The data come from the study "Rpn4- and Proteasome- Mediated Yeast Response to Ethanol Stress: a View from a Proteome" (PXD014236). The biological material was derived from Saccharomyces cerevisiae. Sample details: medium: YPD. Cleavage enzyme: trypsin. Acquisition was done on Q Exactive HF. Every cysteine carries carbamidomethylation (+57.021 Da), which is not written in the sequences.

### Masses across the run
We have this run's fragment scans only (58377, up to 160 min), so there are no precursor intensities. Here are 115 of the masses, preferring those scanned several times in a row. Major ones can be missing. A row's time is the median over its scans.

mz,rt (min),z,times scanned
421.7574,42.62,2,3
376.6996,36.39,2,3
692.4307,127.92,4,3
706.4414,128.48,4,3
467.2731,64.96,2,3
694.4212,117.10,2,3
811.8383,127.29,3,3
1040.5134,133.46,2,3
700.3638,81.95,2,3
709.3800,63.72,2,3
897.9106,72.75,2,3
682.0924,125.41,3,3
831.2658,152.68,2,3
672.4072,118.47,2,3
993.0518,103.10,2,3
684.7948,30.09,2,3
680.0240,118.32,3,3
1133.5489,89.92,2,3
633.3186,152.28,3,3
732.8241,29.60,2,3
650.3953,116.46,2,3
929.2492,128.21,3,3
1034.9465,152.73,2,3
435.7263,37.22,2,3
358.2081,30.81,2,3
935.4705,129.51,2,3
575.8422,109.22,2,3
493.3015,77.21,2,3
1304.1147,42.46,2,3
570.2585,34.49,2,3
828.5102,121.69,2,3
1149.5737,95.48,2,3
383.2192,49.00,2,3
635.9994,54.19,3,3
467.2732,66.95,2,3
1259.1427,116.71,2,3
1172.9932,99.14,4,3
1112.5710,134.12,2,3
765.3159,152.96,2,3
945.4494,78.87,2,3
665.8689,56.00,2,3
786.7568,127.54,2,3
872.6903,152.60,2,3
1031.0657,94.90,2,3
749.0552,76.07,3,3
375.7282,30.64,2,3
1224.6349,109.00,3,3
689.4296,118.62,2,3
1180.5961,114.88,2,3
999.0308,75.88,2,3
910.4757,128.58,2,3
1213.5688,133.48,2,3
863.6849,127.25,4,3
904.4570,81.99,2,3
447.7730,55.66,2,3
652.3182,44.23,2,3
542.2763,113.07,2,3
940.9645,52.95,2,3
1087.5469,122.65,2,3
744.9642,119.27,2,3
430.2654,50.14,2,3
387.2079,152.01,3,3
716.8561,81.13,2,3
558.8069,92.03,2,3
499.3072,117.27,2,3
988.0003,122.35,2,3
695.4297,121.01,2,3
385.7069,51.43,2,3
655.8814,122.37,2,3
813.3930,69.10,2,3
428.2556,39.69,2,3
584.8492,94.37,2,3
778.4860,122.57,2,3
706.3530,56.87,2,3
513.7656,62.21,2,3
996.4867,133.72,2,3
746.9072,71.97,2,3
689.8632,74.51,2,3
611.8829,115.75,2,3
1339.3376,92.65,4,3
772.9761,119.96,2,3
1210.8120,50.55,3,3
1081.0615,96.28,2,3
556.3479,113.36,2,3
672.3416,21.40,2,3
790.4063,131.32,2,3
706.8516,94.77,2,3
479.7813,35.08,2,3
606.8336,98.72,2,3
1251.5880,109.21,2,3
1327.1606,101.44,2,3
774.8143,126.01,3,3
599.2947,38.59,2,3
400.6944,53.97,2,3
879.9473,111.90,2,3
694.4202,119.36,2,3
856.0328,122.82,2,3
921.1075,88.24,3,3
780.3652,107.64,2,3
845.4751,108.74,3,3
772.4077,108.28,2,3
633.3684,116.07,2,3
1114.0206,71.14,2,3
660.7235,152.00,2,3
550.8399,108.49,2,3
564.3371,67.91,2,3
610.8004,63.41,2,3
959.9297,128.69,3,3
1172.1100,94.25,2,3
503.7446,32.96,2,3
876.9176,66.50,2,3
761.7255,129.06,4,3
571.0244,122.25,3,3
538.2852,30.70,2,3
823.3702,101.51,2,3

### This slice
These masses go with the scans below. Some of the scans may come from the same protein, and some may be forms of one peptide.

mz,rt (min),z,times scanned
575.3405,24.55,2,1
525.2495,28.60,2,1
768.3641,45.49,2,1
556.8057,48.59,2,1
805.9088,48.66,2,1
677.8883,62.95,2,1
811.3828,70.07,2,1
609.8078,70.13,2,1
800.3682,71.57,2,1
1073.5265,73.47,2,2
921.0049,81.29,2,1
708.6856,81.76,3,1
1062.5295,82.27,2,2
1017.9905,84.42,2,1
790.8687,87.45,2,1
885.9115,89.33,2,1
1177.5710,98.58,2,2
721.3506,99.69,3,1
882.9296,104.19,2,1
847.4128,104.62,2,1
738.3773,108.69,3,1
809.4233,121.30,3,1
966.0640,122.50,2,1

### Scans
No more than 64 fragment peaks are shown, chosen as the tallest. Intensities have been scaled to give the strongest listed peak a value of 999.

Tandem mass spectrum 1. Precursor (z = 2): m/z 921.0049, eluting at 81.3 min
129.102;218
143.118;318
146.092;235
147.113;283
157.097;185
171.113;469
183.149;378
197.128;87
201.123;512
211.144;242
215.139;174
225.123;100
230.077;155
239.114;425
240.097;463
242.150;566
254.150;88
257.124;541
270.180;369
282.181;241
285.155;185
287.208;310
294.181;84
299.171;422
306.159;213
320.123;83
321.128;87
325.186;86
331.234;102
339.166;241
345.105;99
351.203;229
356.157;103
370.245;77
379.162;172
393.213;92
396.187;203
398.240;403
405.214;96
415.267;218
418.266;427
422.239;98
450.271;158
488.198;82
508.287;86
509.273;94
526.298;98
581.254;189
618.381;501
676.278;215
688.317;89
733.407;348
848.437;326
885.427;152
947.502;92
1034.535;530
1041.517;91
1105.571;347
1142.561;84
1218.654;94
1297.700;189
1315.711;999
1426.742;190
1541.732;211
Peptide: VGLQQPIASVDDSLSAIK (0.99)
Identified fragments: y1 147.113, y3 331.234, y4 418.266, y6 618.381, y7 733.407, y8 848.437, y9 947.502, y10 1034.535, y11 1105.571, y12 1218.654, y13 1315.711, b2 157.097, b3 270.180, b4 398.240, b5 526.298, y13-H2O 1297.700, y14-NH3 1426.742, b5-H2O 508.287, b5-NH3 509.273, a2 129.102, a4 370.245, int PIA 282.181, int GLQ 299.171

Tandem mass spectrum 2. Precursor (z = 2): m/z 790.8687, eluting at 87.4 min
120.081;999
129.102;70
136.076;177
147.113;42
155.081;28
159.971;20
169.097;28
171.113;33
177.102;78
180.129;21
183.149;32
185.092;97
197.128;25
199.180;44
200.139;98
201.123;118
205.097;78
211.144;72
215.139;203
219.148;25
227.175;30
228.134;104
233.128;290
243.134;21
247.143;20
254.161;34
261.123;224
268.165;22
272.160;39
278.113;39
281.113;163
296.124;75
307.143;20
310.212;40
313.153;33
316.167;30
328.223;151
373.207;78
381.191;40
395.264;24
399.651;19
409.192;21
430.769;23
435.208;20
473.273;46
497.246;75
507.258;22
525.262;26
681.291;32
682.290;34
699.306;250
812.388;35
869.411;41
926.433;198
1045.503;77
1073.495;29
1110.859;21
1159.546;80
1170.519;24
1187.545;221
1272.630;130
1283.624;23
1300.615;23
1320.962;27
Peptide: RPGADSDIGGFGGLFD (0.99)
Identified fragments: y2 281.113, b2 254.161, b5 497.246, b7 699.306, b8 812.388, b9 869.411, b9 2+ 435.208, b10 926.433, b11 1073.495, b13 1187.545, b14 1300.615, b7-H2O 681.291, b13-NH3 1170.519, a11 1045.503, a13 1159.546, a14 1272.630, int PG 155.081, int IG 171.113, int GF-CO 177.102, int GF 205.097, int IGG 228.134, F immonium 120.081

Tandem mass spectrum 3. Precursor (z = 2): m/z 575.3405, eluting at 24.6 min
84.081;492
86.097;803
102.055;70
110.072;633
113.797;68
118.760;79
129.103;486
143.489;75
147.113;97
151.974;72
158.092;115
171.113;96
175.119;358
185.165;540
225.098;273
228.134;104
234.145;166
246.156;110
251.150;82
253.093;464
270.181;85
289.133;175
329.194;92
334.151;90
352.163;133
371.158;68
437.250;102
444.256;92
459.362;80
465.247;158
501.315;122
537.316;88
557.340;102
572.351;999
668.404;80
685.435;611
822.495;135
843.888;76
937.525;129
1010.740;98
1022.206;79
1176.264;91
Peptide: LVDHIATRPK (0.99)
Identified fragments: y1 147.113, y4 501.315, y5 572.351, y6 685.435, y7 822.495, y8 937.525, b4 465.247, y1-H2O 129.103, y6-NH3 668.404, a2 185.165, a4 437.250, int DH-CO 225.098, int HI 251.150, int DH 253.093, int ATR 329.194, int VDH 352.163, K-NH3 immonium 84.081, L/I immonium 86.097, H immonium 110.072

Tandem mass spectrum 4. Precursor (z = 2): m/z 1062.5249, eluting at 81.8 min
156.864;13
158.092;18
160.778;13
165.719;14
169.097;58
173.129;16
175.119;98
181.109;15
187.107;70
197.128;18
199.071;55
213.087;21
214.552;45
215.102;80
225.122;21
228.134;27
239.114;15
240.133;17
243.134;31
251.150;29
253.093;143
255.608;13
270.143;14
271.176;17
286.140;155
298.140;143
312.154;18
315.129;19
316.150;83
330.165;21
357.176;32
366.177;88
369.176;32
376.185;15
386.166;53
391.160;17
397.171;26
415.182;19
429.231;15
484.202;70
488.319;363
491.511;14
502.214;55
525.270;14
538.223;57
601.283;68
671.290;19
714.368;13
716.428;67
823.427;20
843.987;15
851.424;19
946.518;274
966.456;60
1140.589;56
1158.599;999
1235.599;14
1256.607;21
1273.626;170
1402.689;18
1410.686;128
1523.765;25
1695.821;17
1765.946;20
Peptide: VSELGDIHDPDTEIDSILR (0.99)
Identified fragments: y1 175.119, y4 488.319, y6 716.428, y8 946.518, y10 1158.599, y11 1273.626, y12 1410.686, y13 1523.765, y15 1695.821, b2 187.107, b3 316.150, b4 429.231, b6 601.283, b7 714.368, b8 851.424, b9 966.456, y1-NH3 158.092, y2-NH3 271.176, y10-H2O 1140.589, y11-NH3 1256.607, b2-H2O 169.097, b3-H2O 298.140, a8 823.427, int DP 213.087, int EL-H2O 225.122, int EL 243.134, int IH 251.150, int HD 253.093, int LGD 286.140, int SEL-H2O 312.154, int SEL 330.165, int DIH 366.177, int ELGD 415.182, int PDTEID 671.290

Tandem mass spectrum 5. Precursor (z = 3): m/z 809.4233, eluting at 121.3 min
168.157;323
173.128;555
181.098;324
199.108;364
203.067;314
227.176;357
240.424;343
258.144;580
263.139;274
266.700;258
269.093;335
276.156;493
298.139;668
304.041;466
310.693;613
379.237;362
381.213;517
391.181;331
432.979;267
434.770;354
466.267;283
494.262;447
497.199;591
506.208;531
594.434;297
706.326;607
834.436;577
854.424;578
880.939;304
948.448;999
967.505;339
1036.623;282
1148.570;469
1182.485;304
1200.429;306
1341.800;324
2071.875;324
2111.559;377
Peptide: INDPEATLLPTLSLLESLDDEK (0.90)
Identified fragments: y2 276.156, y3 391.181, y4 506.208, y6 706.326, y8 948.448, y10 1148.570, b8 854.424, b9 967.505, y2-H2O 258.144, int PEA 298.139

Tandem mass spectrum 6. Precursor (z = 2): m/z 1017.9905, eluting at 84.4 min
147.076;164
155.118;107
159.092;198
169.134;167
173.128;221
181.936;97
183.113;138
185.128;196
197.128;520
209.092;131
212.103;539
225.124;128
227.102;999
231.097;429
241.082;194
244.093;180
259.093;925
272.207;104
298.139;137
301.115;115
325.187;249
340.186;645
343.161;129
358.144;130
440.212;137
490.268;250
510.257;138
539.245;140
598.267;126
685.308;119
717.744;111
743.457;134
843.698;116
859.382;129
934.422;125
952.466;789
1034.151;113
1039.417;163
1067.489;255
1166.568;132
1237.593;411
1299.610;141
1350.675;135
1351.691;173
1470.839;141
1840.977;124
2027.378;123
Peptide: TEDPELIAVDGGAGMYQLR (0.90)
Identified fragments: y9 952.466, y10 1067.489, y11 1166.568, y12 1237.593, y13 1350.675, b2 231.097, b6 685.308, int DGGA 301.115, int PEL 340.186, int AVDG 343.161

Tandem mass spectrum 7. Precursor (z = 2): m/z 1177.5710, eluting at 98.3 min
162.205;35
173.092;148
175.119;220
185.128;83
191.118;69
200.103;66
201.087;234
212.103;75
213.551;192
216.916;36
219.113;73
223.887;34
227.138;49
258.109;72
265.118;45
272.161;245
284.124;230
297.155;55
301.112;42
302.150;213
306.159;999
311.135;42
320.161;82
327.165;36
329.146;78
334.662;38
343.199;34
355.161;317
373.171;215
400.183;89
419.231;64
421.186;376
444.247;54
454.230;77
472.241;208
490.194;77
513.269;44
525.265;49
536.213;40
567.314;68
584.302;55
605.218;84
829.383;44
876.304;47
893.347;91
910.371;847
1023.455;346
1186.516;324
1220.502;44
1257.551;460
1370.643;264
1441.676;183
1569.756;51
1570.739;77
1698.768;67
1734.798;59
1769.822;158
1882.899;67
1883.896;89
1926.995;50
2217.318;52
Peptide: no peptide assigned

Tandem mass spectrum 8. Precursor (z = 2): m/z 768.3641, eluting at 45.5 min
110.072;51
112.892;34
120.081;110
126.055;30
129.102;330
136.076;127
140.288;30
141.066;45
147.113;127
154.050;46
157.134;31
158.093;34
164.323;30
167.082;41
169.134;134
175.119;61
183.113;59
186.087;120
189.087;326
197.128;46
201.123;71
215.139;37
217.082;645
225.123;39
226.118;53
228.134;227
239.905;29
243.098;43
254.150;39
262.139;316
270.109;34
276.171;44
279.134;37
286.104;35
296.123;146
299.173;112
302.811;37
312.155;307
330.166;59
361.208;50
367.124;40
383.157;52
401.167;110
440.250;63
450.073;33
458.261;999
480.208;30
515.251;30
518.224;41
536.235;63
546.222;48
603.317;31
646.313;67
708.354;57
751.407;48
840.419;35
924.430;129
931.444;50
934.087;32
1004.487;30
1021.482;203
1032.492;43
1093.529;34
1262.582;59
Peptide: SEINAPSESYPVDK (0.99)
Identified fragments: y1 147.113, y2 262.139, y3 361.208, y4 458.261, y6 708.354, y8 924.430, y9 1021.482, b2 217.082, b3 330.166, b5 515.251, y1-H2O 129.102, y4-H2O 440.250, y5-H2O 603.317, b3-H2O 312.155, a2 189.087, int NA-CO 158.093, int PV-CO 169.134, int NA 186.087, int PV 197.128, int IN 228.134, int INA 299.173, int PSES 401.167, Y immonium 136.076

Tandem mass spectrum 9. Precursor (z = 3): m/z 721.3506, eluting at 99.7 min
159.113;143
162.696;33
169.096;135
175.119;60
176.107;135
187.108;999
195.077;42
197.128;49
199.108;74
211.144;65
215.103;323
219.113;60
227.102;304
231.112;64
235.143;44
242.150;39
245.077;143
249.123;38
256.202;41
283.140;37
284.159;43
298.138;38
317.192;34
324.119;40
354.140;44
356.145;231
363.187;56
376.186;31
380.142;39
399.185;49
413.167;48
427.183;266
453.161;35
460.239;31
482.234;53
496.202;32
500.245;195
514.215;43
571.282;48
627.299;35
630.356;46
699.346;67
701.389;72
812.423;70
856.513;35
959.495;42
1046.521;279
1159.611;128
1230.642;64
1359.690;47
Peptide: DVFTNPEEAISFLQAHTDK (0.99)
Identified fragments: y3 363.187, y4 500.245, y5 571.282, y6 699.346, y7 812.423, y8 959.495, y9 1046.521, y10 1159.611, y11 1230.642, y12 1359.690, b2 215.103, y4-H2O 482.234, a2 187.108, int PE-CO 199.108, int PE 227.102, int FT-H2O 231.112, int LQ 242.150, int FT 249.123, int HTD 354.140, int PEE 356.145, int PEEA 427.183, int PEEAIS 627.299

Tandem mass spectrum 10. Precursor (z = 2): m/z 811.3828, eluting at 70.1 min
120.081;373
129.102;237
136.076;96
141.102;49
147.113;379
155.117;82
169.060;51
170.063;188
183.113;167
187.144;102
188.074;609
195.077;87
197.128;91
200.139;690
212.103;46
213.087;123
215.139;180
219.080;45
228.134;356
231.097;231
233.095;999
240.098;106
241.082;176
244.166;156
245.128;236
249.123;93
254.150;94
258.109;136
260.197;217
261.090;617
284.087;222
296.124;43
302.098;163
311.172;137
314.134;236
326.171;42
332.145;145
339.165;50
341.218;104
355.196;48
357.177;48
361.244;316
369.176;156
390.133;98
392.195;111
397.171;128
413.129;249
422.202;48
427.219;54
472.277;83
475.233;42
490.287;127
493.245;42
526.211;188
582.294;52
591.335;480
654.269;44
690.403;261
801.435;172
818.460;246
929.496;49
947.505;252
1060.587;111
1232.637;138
Peptide: MEEGDLEQVTETLK (0.99)
Identified fragments: y1 147.113, y2 260.197, y3 361.244, y4 490.287, y5 591.335, y6 690.403, y7 818.460, y8 947.505, y9 1060.587, y11 1232.637, b2 261.090, b3 390.133, y1-H2O 129.102, y4-H2O 472.277, y7-NH3 801.435, y8-H2O 929.496, a2 233.095, int EGD-H2O 284.087, int EGD 302.098, int TET-H2O 314.134, int TET 332.145, int EQV-H2O 339.165, int EQV 357.177

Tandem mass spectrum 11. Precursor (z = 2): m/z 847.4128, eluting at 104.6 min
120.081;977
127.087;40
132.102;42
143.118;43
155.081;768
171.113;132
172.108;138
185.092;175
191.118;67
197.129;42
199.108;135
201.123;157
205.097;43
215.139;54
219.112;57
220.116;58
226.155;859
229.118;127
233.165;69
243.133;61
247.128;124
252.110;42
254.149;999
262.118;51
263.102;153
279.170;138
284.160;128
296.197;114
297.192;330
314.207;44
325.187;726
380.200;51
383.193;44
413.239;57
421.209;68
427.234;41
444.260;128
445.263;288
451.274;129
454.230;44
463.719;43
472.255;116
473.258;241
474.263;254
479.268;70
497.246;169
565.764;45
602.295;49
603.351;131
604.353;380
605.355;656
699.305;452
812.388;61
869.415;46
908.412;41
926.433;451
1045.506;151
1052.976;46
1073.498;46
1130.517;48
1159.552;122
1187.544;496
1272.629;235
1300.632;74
Relative to scan 2, this peptide measures about 113.09 Da heavier. Recurring here: that scan's b5, b7, b8, b9, b10, b11, b13 and b14.
Peptide: RPGADSDIGGFGGLFDL (0.99)
Identified fragments: y1 132.102, y2 247.128, b5 497.246, b7 699.305, b8 812.388, b9 869.415, b10 926.433, b10 2+ 463.719, b11 1073.498, b12 1130.517, b12 2+ 565.764, b13 1187.544, b14 1300.632, y2-H2O 229.118, a11 1045.506, a13 1159.552, a14 1272.629, int GGF 262.118, F immonium 120.081

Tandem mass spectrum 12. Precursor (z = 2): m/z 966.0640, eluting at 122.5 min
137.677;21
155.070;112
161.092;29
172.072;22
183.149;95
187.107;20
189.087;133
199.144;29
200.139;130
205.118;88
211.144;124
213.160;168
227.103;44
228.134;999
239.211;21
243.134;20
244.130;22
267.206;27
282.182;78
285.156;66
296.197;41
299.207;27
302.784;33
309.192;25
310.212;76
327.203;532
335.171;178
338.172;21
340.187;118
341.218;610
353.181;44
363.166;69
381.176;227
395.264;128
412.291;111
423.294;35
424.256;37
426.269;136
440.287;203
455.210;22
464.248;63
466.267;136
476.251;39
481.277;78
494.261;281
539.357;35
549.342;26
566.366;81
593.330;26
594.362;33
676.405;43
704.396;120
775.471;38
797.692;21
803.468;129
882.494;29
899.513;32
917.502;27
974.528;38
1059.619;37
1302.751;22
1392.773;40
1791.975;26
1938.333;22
Peptide: INLVVPGPELPLVNGITSV (0.75); or none of these (0.25)
Identified fragments: y2 205.118, y9 899.513, y14 1392.773, b2 228.134, b3 341.218, b4 440.287, b5 539.357, y2-H2O 187.107, y9-NH3 882.494, b7-NH3 676.405, a2 200.139, a4 412.291, int NGI 285.156, int VVP 296.197, int PLV 310.212, int NLV 327.203, int PEL 340.187, int PGPE 381.176, int LPLV 423.294, int PLVN 424.256, int NLVV 426.269, int PLVNG 481.277, int PGPEL 494.261, int PLVNGI 594.362

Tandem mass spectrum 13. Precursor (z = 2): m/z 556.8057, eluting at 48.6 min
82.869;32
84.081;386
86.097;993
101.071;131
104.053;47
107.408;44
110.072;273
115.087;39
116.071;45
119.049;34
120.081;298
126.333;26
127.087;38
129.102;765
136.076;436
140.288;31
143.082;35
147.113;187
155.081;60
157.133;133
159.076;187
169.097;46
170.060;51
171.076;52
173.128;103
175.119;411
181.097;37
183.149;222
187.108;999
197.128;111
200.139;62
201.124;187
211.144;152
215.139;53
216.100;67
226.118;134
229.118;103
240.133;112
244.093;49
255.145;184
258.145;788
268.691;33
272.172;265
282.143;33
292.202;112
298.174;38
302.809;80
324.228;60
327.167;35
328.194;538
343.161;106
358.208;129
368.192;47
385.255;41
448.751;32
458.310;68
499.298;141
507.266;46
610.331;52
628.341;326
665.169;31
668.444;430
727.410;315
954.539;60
Peptide: TGGGLVENIPR (0.99)
Identified fragments: y1 175.119, y2 272.172, y3 385.255, y4 499.298, y5 628.341, y6 727.410, y9 954.539, b2 159.076, b3 216.100, y2-NH3 255.145, y5-H2O 610.331, b5-H2O 368.192, int VEN 343.161, L/I immonium 86.097

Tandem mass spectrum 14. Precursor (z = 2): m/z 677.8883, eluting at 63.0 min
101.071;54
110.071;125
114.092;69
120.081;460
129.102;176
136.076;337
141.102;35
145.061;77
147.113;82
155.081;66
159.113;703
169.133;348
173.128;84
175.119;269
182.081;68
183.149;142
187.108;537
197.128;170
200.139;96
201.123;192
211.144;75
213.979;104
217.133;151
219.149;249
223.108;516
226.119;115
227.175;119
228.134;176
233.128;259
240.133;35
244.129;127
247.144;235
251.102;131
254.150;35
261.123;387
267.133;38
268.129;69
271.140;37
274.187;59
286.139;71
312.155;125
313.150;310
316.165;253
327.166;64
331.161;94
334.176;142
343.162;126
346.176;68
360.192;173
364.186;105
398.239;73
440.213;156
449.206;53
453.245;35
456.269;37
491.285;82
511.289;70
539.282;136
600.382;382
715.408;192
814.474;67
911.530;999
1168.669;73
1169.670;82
Peptide: SVGSIPVDQVVVR (0.99)
Identified fragments: y1 175.119, y2 274.187, y5 600.382, y6 715.408, y7 814.474, y8 911.530, y8 2+ 456.269, y11 1168.669, b2 187.108, b3 244.129, b4 331.161, b3-H2O 226.119, b4-H2O 313.150, a2 159.113, int PVD 312.155, int VDQ 343.162, int PVDQ 440.213, int PVDQV 539.282, Q immonium 101.071, y11 iso1 1169.670

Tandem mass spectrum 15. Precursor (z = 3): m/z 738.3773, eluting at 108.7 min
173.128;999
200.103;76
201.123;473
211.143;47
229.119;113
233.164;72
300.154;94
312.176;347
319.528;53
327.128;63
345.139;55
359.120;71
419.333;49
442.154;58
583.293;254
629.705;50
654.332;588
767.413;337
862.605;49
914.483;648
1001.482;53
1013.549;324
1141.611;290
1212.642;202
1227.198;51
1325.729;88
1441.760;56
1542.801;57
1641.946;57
Peptide: SLLDDQTDLAQVFLAAAEHR (0.99)
Identified fragments: y2 312.176, y5 583.293, y6 654.332, y7 767.413, y8 914.483, y9 1013.549, y10 1141.611, y11 1212.642, y12 1325.729, b2 201.123, b9 1001.482, a2 173.128, int AQ 200.103, int LD 229.119, int DLA 300.154, int DQT-H2O 327.128, int DQT 345.139, int DDQ 359.120

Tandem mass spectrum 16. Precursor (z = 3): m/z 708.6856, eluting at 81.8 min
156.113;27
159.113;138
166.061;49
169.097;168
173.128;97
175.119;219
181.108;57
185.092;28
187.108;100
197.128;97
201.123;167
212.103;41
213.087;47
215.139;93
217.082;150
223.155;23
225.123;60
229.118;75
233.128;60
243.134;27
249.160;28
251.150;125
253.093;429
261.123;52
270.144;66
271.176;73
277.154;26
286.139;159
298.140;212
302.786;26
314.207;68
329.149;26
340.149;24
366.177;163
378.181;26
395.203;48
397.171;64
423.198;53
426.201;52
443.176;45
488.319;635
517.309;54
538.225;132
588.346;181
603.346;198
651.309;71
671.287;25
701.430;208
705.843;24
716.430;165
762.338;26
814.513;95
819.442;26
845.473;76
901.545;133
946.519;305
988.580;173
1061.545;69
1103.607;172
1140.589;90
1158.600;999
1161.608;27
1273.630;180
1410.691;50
The same neutral mass as scan 4, in a different charge state and at about the same time. The peaks in common include scan 4's b2, y1, y4, y6, y8, y10, y11 and y12.
Peptide: VSELGDIHDPDTEIDSILR (0.99)
Identified fragments: y1 175.119, y4 488.319, y5 603.346, y6 716.430, y7 845.473, y8 946.519, y9 1061.545, y10 1158.600, y11 1273.630, y12 1410.691, y12 2+ 705.843, b2 187.108, y2-NH3 271.176, y10-H2O 1140.589, b2-H2O 169.097, b3-H2O 298.140, a2 159.113, int SI-CO 173.128, int DP-CO 185.092, int SI 201.123, int DP 213.087, int EL-CO 215.139, int SE 217.082, int IH-CO 223.155, int EL-H2O 225.123, int DI 229.118, int EL 243.134, int IH 251.150, int HD 253.093, int LGD 286.139, int SIL 314.207, int DIH 366.177, int GDIH 423.198, int PDTE 443.176, int PDTEID 671.287

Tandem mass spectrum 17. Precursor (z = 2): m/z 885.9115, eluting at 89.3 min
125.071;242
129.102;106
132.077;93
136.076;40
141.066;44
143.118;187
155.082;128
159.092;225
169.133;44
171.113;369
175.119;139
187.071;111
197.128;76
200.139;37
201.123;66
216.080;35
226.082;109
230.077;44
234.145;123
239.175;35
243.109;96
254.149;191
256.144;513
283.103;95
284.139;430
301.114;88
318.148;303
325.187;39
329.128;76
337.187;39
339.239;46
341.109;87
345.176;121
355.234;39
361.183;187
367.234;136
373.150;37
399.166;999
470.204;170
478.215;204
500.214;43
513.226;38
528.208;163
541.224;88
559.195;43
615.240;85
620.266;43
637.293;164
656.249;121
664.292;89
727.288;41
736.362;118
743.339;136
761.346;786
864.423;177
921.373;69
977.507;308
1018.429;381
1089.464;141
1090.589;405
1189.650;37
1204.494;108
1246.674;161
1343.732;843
Peptide: VALPWDAPCPWDESK (0.99)
Identified fragments: y2 234.145, y4 478.215, y5 664.292, y6 761.346, y7 921.373, y8 1018.429, y9 1089.464, y10 1204.494, b2 171.113, y1-H2O 129.102, y3-H2O 345.176, y6-H2O 743.339, a2 143.118, int APC 329.128, int WDA 373.150, int PWD 399.166, int PWDA 470.204, int PWDE 528.208, int PCPW 541.224, int CPWD 559.195, int PWDES 615.240, int PCPWD 656.249, int PWDAPC 727.288, W immonium 159.092

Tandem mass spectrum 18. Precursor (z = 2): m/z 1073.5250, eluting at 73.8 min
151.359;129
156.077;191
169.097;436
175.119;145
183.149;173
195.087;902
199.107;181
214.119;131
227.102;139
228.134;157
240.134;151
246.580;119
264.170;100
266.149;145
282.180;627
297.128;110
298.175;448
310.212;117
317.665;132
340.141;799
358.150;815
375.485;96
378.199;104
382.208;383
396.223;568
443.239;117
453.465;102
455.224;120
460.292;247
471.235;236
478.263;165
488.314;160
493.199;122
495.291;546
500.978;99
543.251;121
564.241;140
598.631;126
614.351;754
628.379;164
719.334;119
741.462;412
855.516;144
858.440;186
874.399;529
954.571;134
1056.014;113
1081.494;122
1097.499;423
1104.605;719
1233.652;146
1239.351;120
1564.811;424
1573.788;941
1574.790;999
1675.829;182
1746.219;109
Peptide: HGYITPEN(+0.98)EPNYLELVTR (0.90)
Identified fragments: y1 175.119, y4 488.314, y9 1104.605, y10 1233.652, y13 1574.790, y14 1675.829, b2 195.087, b3 358.150, b4 471.235, b3-H2O 340.141, a4 443.239

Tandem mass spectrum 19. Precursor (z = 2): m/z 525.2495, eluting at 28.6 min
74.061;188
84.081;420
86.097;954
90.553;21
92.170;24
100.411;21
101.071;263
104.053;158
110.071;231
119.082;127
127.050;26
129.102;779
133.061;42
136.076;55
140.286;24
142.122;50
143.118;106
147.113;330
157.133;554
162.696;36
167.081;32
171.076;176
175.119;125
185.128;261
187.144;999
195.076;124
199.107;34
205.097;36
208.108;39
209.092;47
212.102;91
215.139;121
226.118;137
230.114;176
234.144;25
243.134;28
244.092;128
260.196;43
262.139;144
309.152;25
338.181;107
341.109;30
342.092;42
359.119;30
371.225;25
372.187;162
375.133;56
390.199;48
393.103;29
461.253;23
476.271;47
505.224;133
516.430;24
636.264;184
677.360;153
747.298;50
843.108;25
Peptide: ALTQMDQDK (0.99)
Identified fragments: y1 147.113, y2 262.139, y3 390.199, y4 505.224, y5 636.264, b2 185.128, y1-H2O 129.102, y3-H2O 372.187, y6-NH3 747.298, a2 157.133, int DQD 359.119, int QMD 375.133, T immonium 74.061, K-NH3 immonium 84.081, L/I immonium 86.097, Q immonium 101.071, M immonium 104.053

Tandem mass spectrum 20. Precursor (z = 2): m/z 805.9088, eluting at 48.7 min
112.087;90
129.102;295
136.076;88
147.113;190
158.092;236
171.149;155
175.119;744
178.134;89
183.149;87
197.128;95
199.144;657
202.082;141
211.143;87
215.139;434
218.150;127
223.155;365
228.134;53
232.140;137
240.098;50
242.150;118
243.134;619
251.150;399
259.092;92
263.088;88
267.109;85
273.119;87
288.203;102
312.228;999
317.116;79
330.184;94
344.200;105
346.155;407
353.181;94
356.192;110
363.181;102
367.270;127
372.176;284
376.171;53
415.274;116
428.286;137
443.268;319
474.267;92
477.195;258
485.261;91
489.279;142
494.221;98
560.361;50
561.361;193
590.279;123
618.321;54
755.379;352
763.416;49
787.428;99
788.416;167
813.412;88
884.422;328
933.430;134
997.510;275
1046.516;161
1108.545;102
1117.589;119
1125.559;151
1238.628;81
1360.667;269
Peptide: HLSNILSNEEGIER (0.90)
Identified fragments: y1 175.119, y4 474.267, y8 933.430, y9 1046.516, y12 1360.667, b2 251.150, y1-NH3 158.092, a2 223.155, R-NH3 immonium 112.087
Likely also present: LEELQIEHENLSR, 2+, precursor 805.41. Ions: b2 243.134, b3 372.176, b4 485.261, y4 489.279, y5 618.321, y6 755.379, y7 884.422, y8 997.510, y9 1125.559

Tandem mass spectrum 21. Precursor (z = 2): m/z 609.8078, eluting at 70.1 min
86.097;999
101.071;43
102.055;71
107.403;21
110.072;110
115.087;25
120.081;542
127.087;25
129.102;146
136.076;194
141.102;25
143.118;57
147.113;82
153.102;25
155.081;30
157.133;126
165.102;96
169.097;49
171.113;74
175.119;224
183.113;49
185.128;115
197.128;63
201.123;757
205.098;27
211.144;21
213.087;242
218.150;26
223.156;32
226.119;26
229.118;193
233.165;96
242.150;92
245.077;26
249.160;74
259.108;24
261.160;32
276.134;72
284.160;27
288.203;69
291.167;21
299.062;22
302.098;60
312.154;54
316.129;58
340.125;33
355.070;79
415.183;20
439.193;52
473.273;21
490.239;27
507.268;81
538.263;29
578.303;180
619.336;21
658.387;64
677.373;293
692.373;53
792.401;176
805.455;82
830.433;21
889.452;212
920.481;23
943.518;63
Peptide: DITPDVANFAR (0.99)
Identified fragments: y1 175.119, y4 507.268, y5 578.303, y6 677.373, y7 792.401, y8 889.452, b2 229.118, y4-NH3 490.239, b3-H2O 312.154, a2 201.123, int VA-CO 143.118, int VA 171.113, int PD 213.087, L/I immonium 86.097, F immonium 120.081

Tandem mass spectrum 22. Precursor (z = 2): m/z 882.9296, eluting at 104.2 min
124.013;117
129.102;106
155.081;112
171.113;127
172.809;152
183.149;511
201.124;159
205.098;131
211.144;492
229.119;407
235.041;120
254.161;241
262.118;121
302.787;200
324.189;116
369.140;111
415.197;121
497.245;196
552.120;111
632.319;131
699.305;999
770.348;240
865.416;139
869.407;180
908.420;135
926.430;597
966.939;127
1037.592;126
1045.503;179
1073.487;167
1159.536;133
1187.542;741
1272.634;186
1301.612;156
Relative to scan 11, the neutral mass is about 71.03 Da heavier. Recurring here: that scan's b5, b7, b9, b10 and b13.
Peptide: RPGADSDIGGFGGLFDLA (0.90)
Identified fragments: b2 254.161, b5 497.245, b7 699.305, b9 869.407, b10 926.430, b13 1187.542, b10-H2O 908.420, int PG 155.081, int IG 171.113, int DI-CO 201.124, int GF 205.098, int DI 229.119, int GGF 262.118

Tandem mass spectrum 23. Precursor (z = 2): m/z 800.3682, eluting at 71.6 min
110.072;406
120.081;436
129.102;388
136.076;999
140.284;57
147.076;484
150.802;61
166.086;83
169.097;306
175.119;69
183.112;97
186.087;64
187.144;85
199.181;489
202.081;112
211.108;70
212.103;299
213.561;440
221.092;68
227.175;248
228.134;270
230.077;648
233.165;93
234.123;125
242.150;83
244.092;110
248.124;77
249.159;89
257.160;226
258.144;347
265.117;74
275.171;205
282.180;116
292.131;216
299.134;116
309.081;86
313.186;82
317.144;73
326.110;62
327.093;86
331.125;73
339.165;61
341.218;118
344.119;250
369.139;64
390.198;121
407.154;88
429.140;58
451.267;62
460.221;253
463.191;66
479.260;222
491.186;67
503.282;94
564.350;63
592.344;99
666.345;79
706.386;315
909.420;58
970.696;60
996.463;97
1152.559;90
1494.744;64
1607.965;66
Peptide: DNNFLSNEYLDQK (0.99)
Identified fragments: y2 275.171, y3 390.198, y4 503.282, y5 666.345, y8 996.463, b2 230.077, b3 344.119, b4 491.186, y1-H2O 129.102, y2-H2O 257.160, y2-NH3 258.144, b3-H2O 326.110, b3-NH3 327.093, a2 202.081, a4 463.191, int SNE 331.125, int NEY 407.154, F immonium 120.081, Y immonium 136.076

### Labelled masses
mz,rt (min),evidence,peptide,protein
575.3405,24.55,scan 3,LVDHIATRPK,ENT5
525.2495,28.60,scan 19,ALTQMDQDK,RPB3
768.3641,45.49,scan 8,SEINAPSESYPVDK,THP2
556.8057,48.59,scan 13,TGGGLVENIPR,ADE57
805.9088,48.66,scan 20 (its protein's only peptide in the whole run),HLSNILSNEEGIER,PDR12 (rests on one peptide)
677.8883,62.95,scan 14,SVGSIPVDQVVVR,RPB3
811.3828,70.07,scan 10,MEEGDLEQVTETLK,GNA1
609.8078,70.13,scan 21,DITPDVANFAR,ADE57
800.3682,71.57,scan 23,DNNFLSNEYLDQK,SSD1
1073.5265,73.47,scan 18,HGYITPEN(+0.98)EPNYLELVTR,YJR142W
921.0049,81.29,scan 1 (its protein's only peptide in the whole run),VGLQQPIASVDDSLSAIK,GRX6 (rests on one peptide)
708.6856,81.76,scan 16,VSELGDIHDPDTEIDSILR,SSD1
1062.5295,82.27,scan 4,VSELGDIHDPDTEIDSILR,SSD1
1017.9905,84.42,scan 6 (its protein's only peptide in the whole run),TEDPELIAVDGGAGMYQLR,PDE1 (rests on one peptide)
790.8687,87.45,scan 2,RPGADSDIGGFGGLFD,ADE57
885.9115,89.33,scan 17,VALPWDAPCPWDESK,ADE57
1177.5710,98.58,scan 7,unassigned,-
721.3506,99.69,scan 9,DVFTNPEEAISFLQAHTDK,ADE57
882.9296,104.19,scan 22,RPGADSDIGGFGGLFDLA,ADE57
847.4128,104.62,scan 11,RPGADSDIGGFGGLFDL,ADE57
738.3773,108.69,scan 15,SLLDDQTDLAQVFLAAAEHR,ADE57
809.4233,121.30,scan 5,INDPEATLLPTLSLLESLDDEK,SSD1
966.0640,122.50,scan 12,INLVVPGPELPLVNGITSV (uncertain),"ADE57, if the peptide is right"

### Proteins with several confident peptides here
- Scans 2, 9, 11, 13, 15, 17, 21 and 22: 8 peptides of Bifunctional purine biosynthetic protein ADE5,7 (ADE57, P07244). These scans cover residues 50-60, 128-146, 313-332, 478-495, 652-666 and 699-709 of its 802 residues. Scan 12 may belong here too.
- Scans 4, 5, 16 and 23: 3 peptides of Protein SSD1 (SSD1, P24276). These scans cover residues 636-667 and 845-866 of its 1250 residues.
- Scans 14 and 19: 2 peptides of DNA-directed RNA polymerase II subunit RPB3 (RPB3, P16370). These scans cover residues 234-246 and 261-269 of its 318 residues.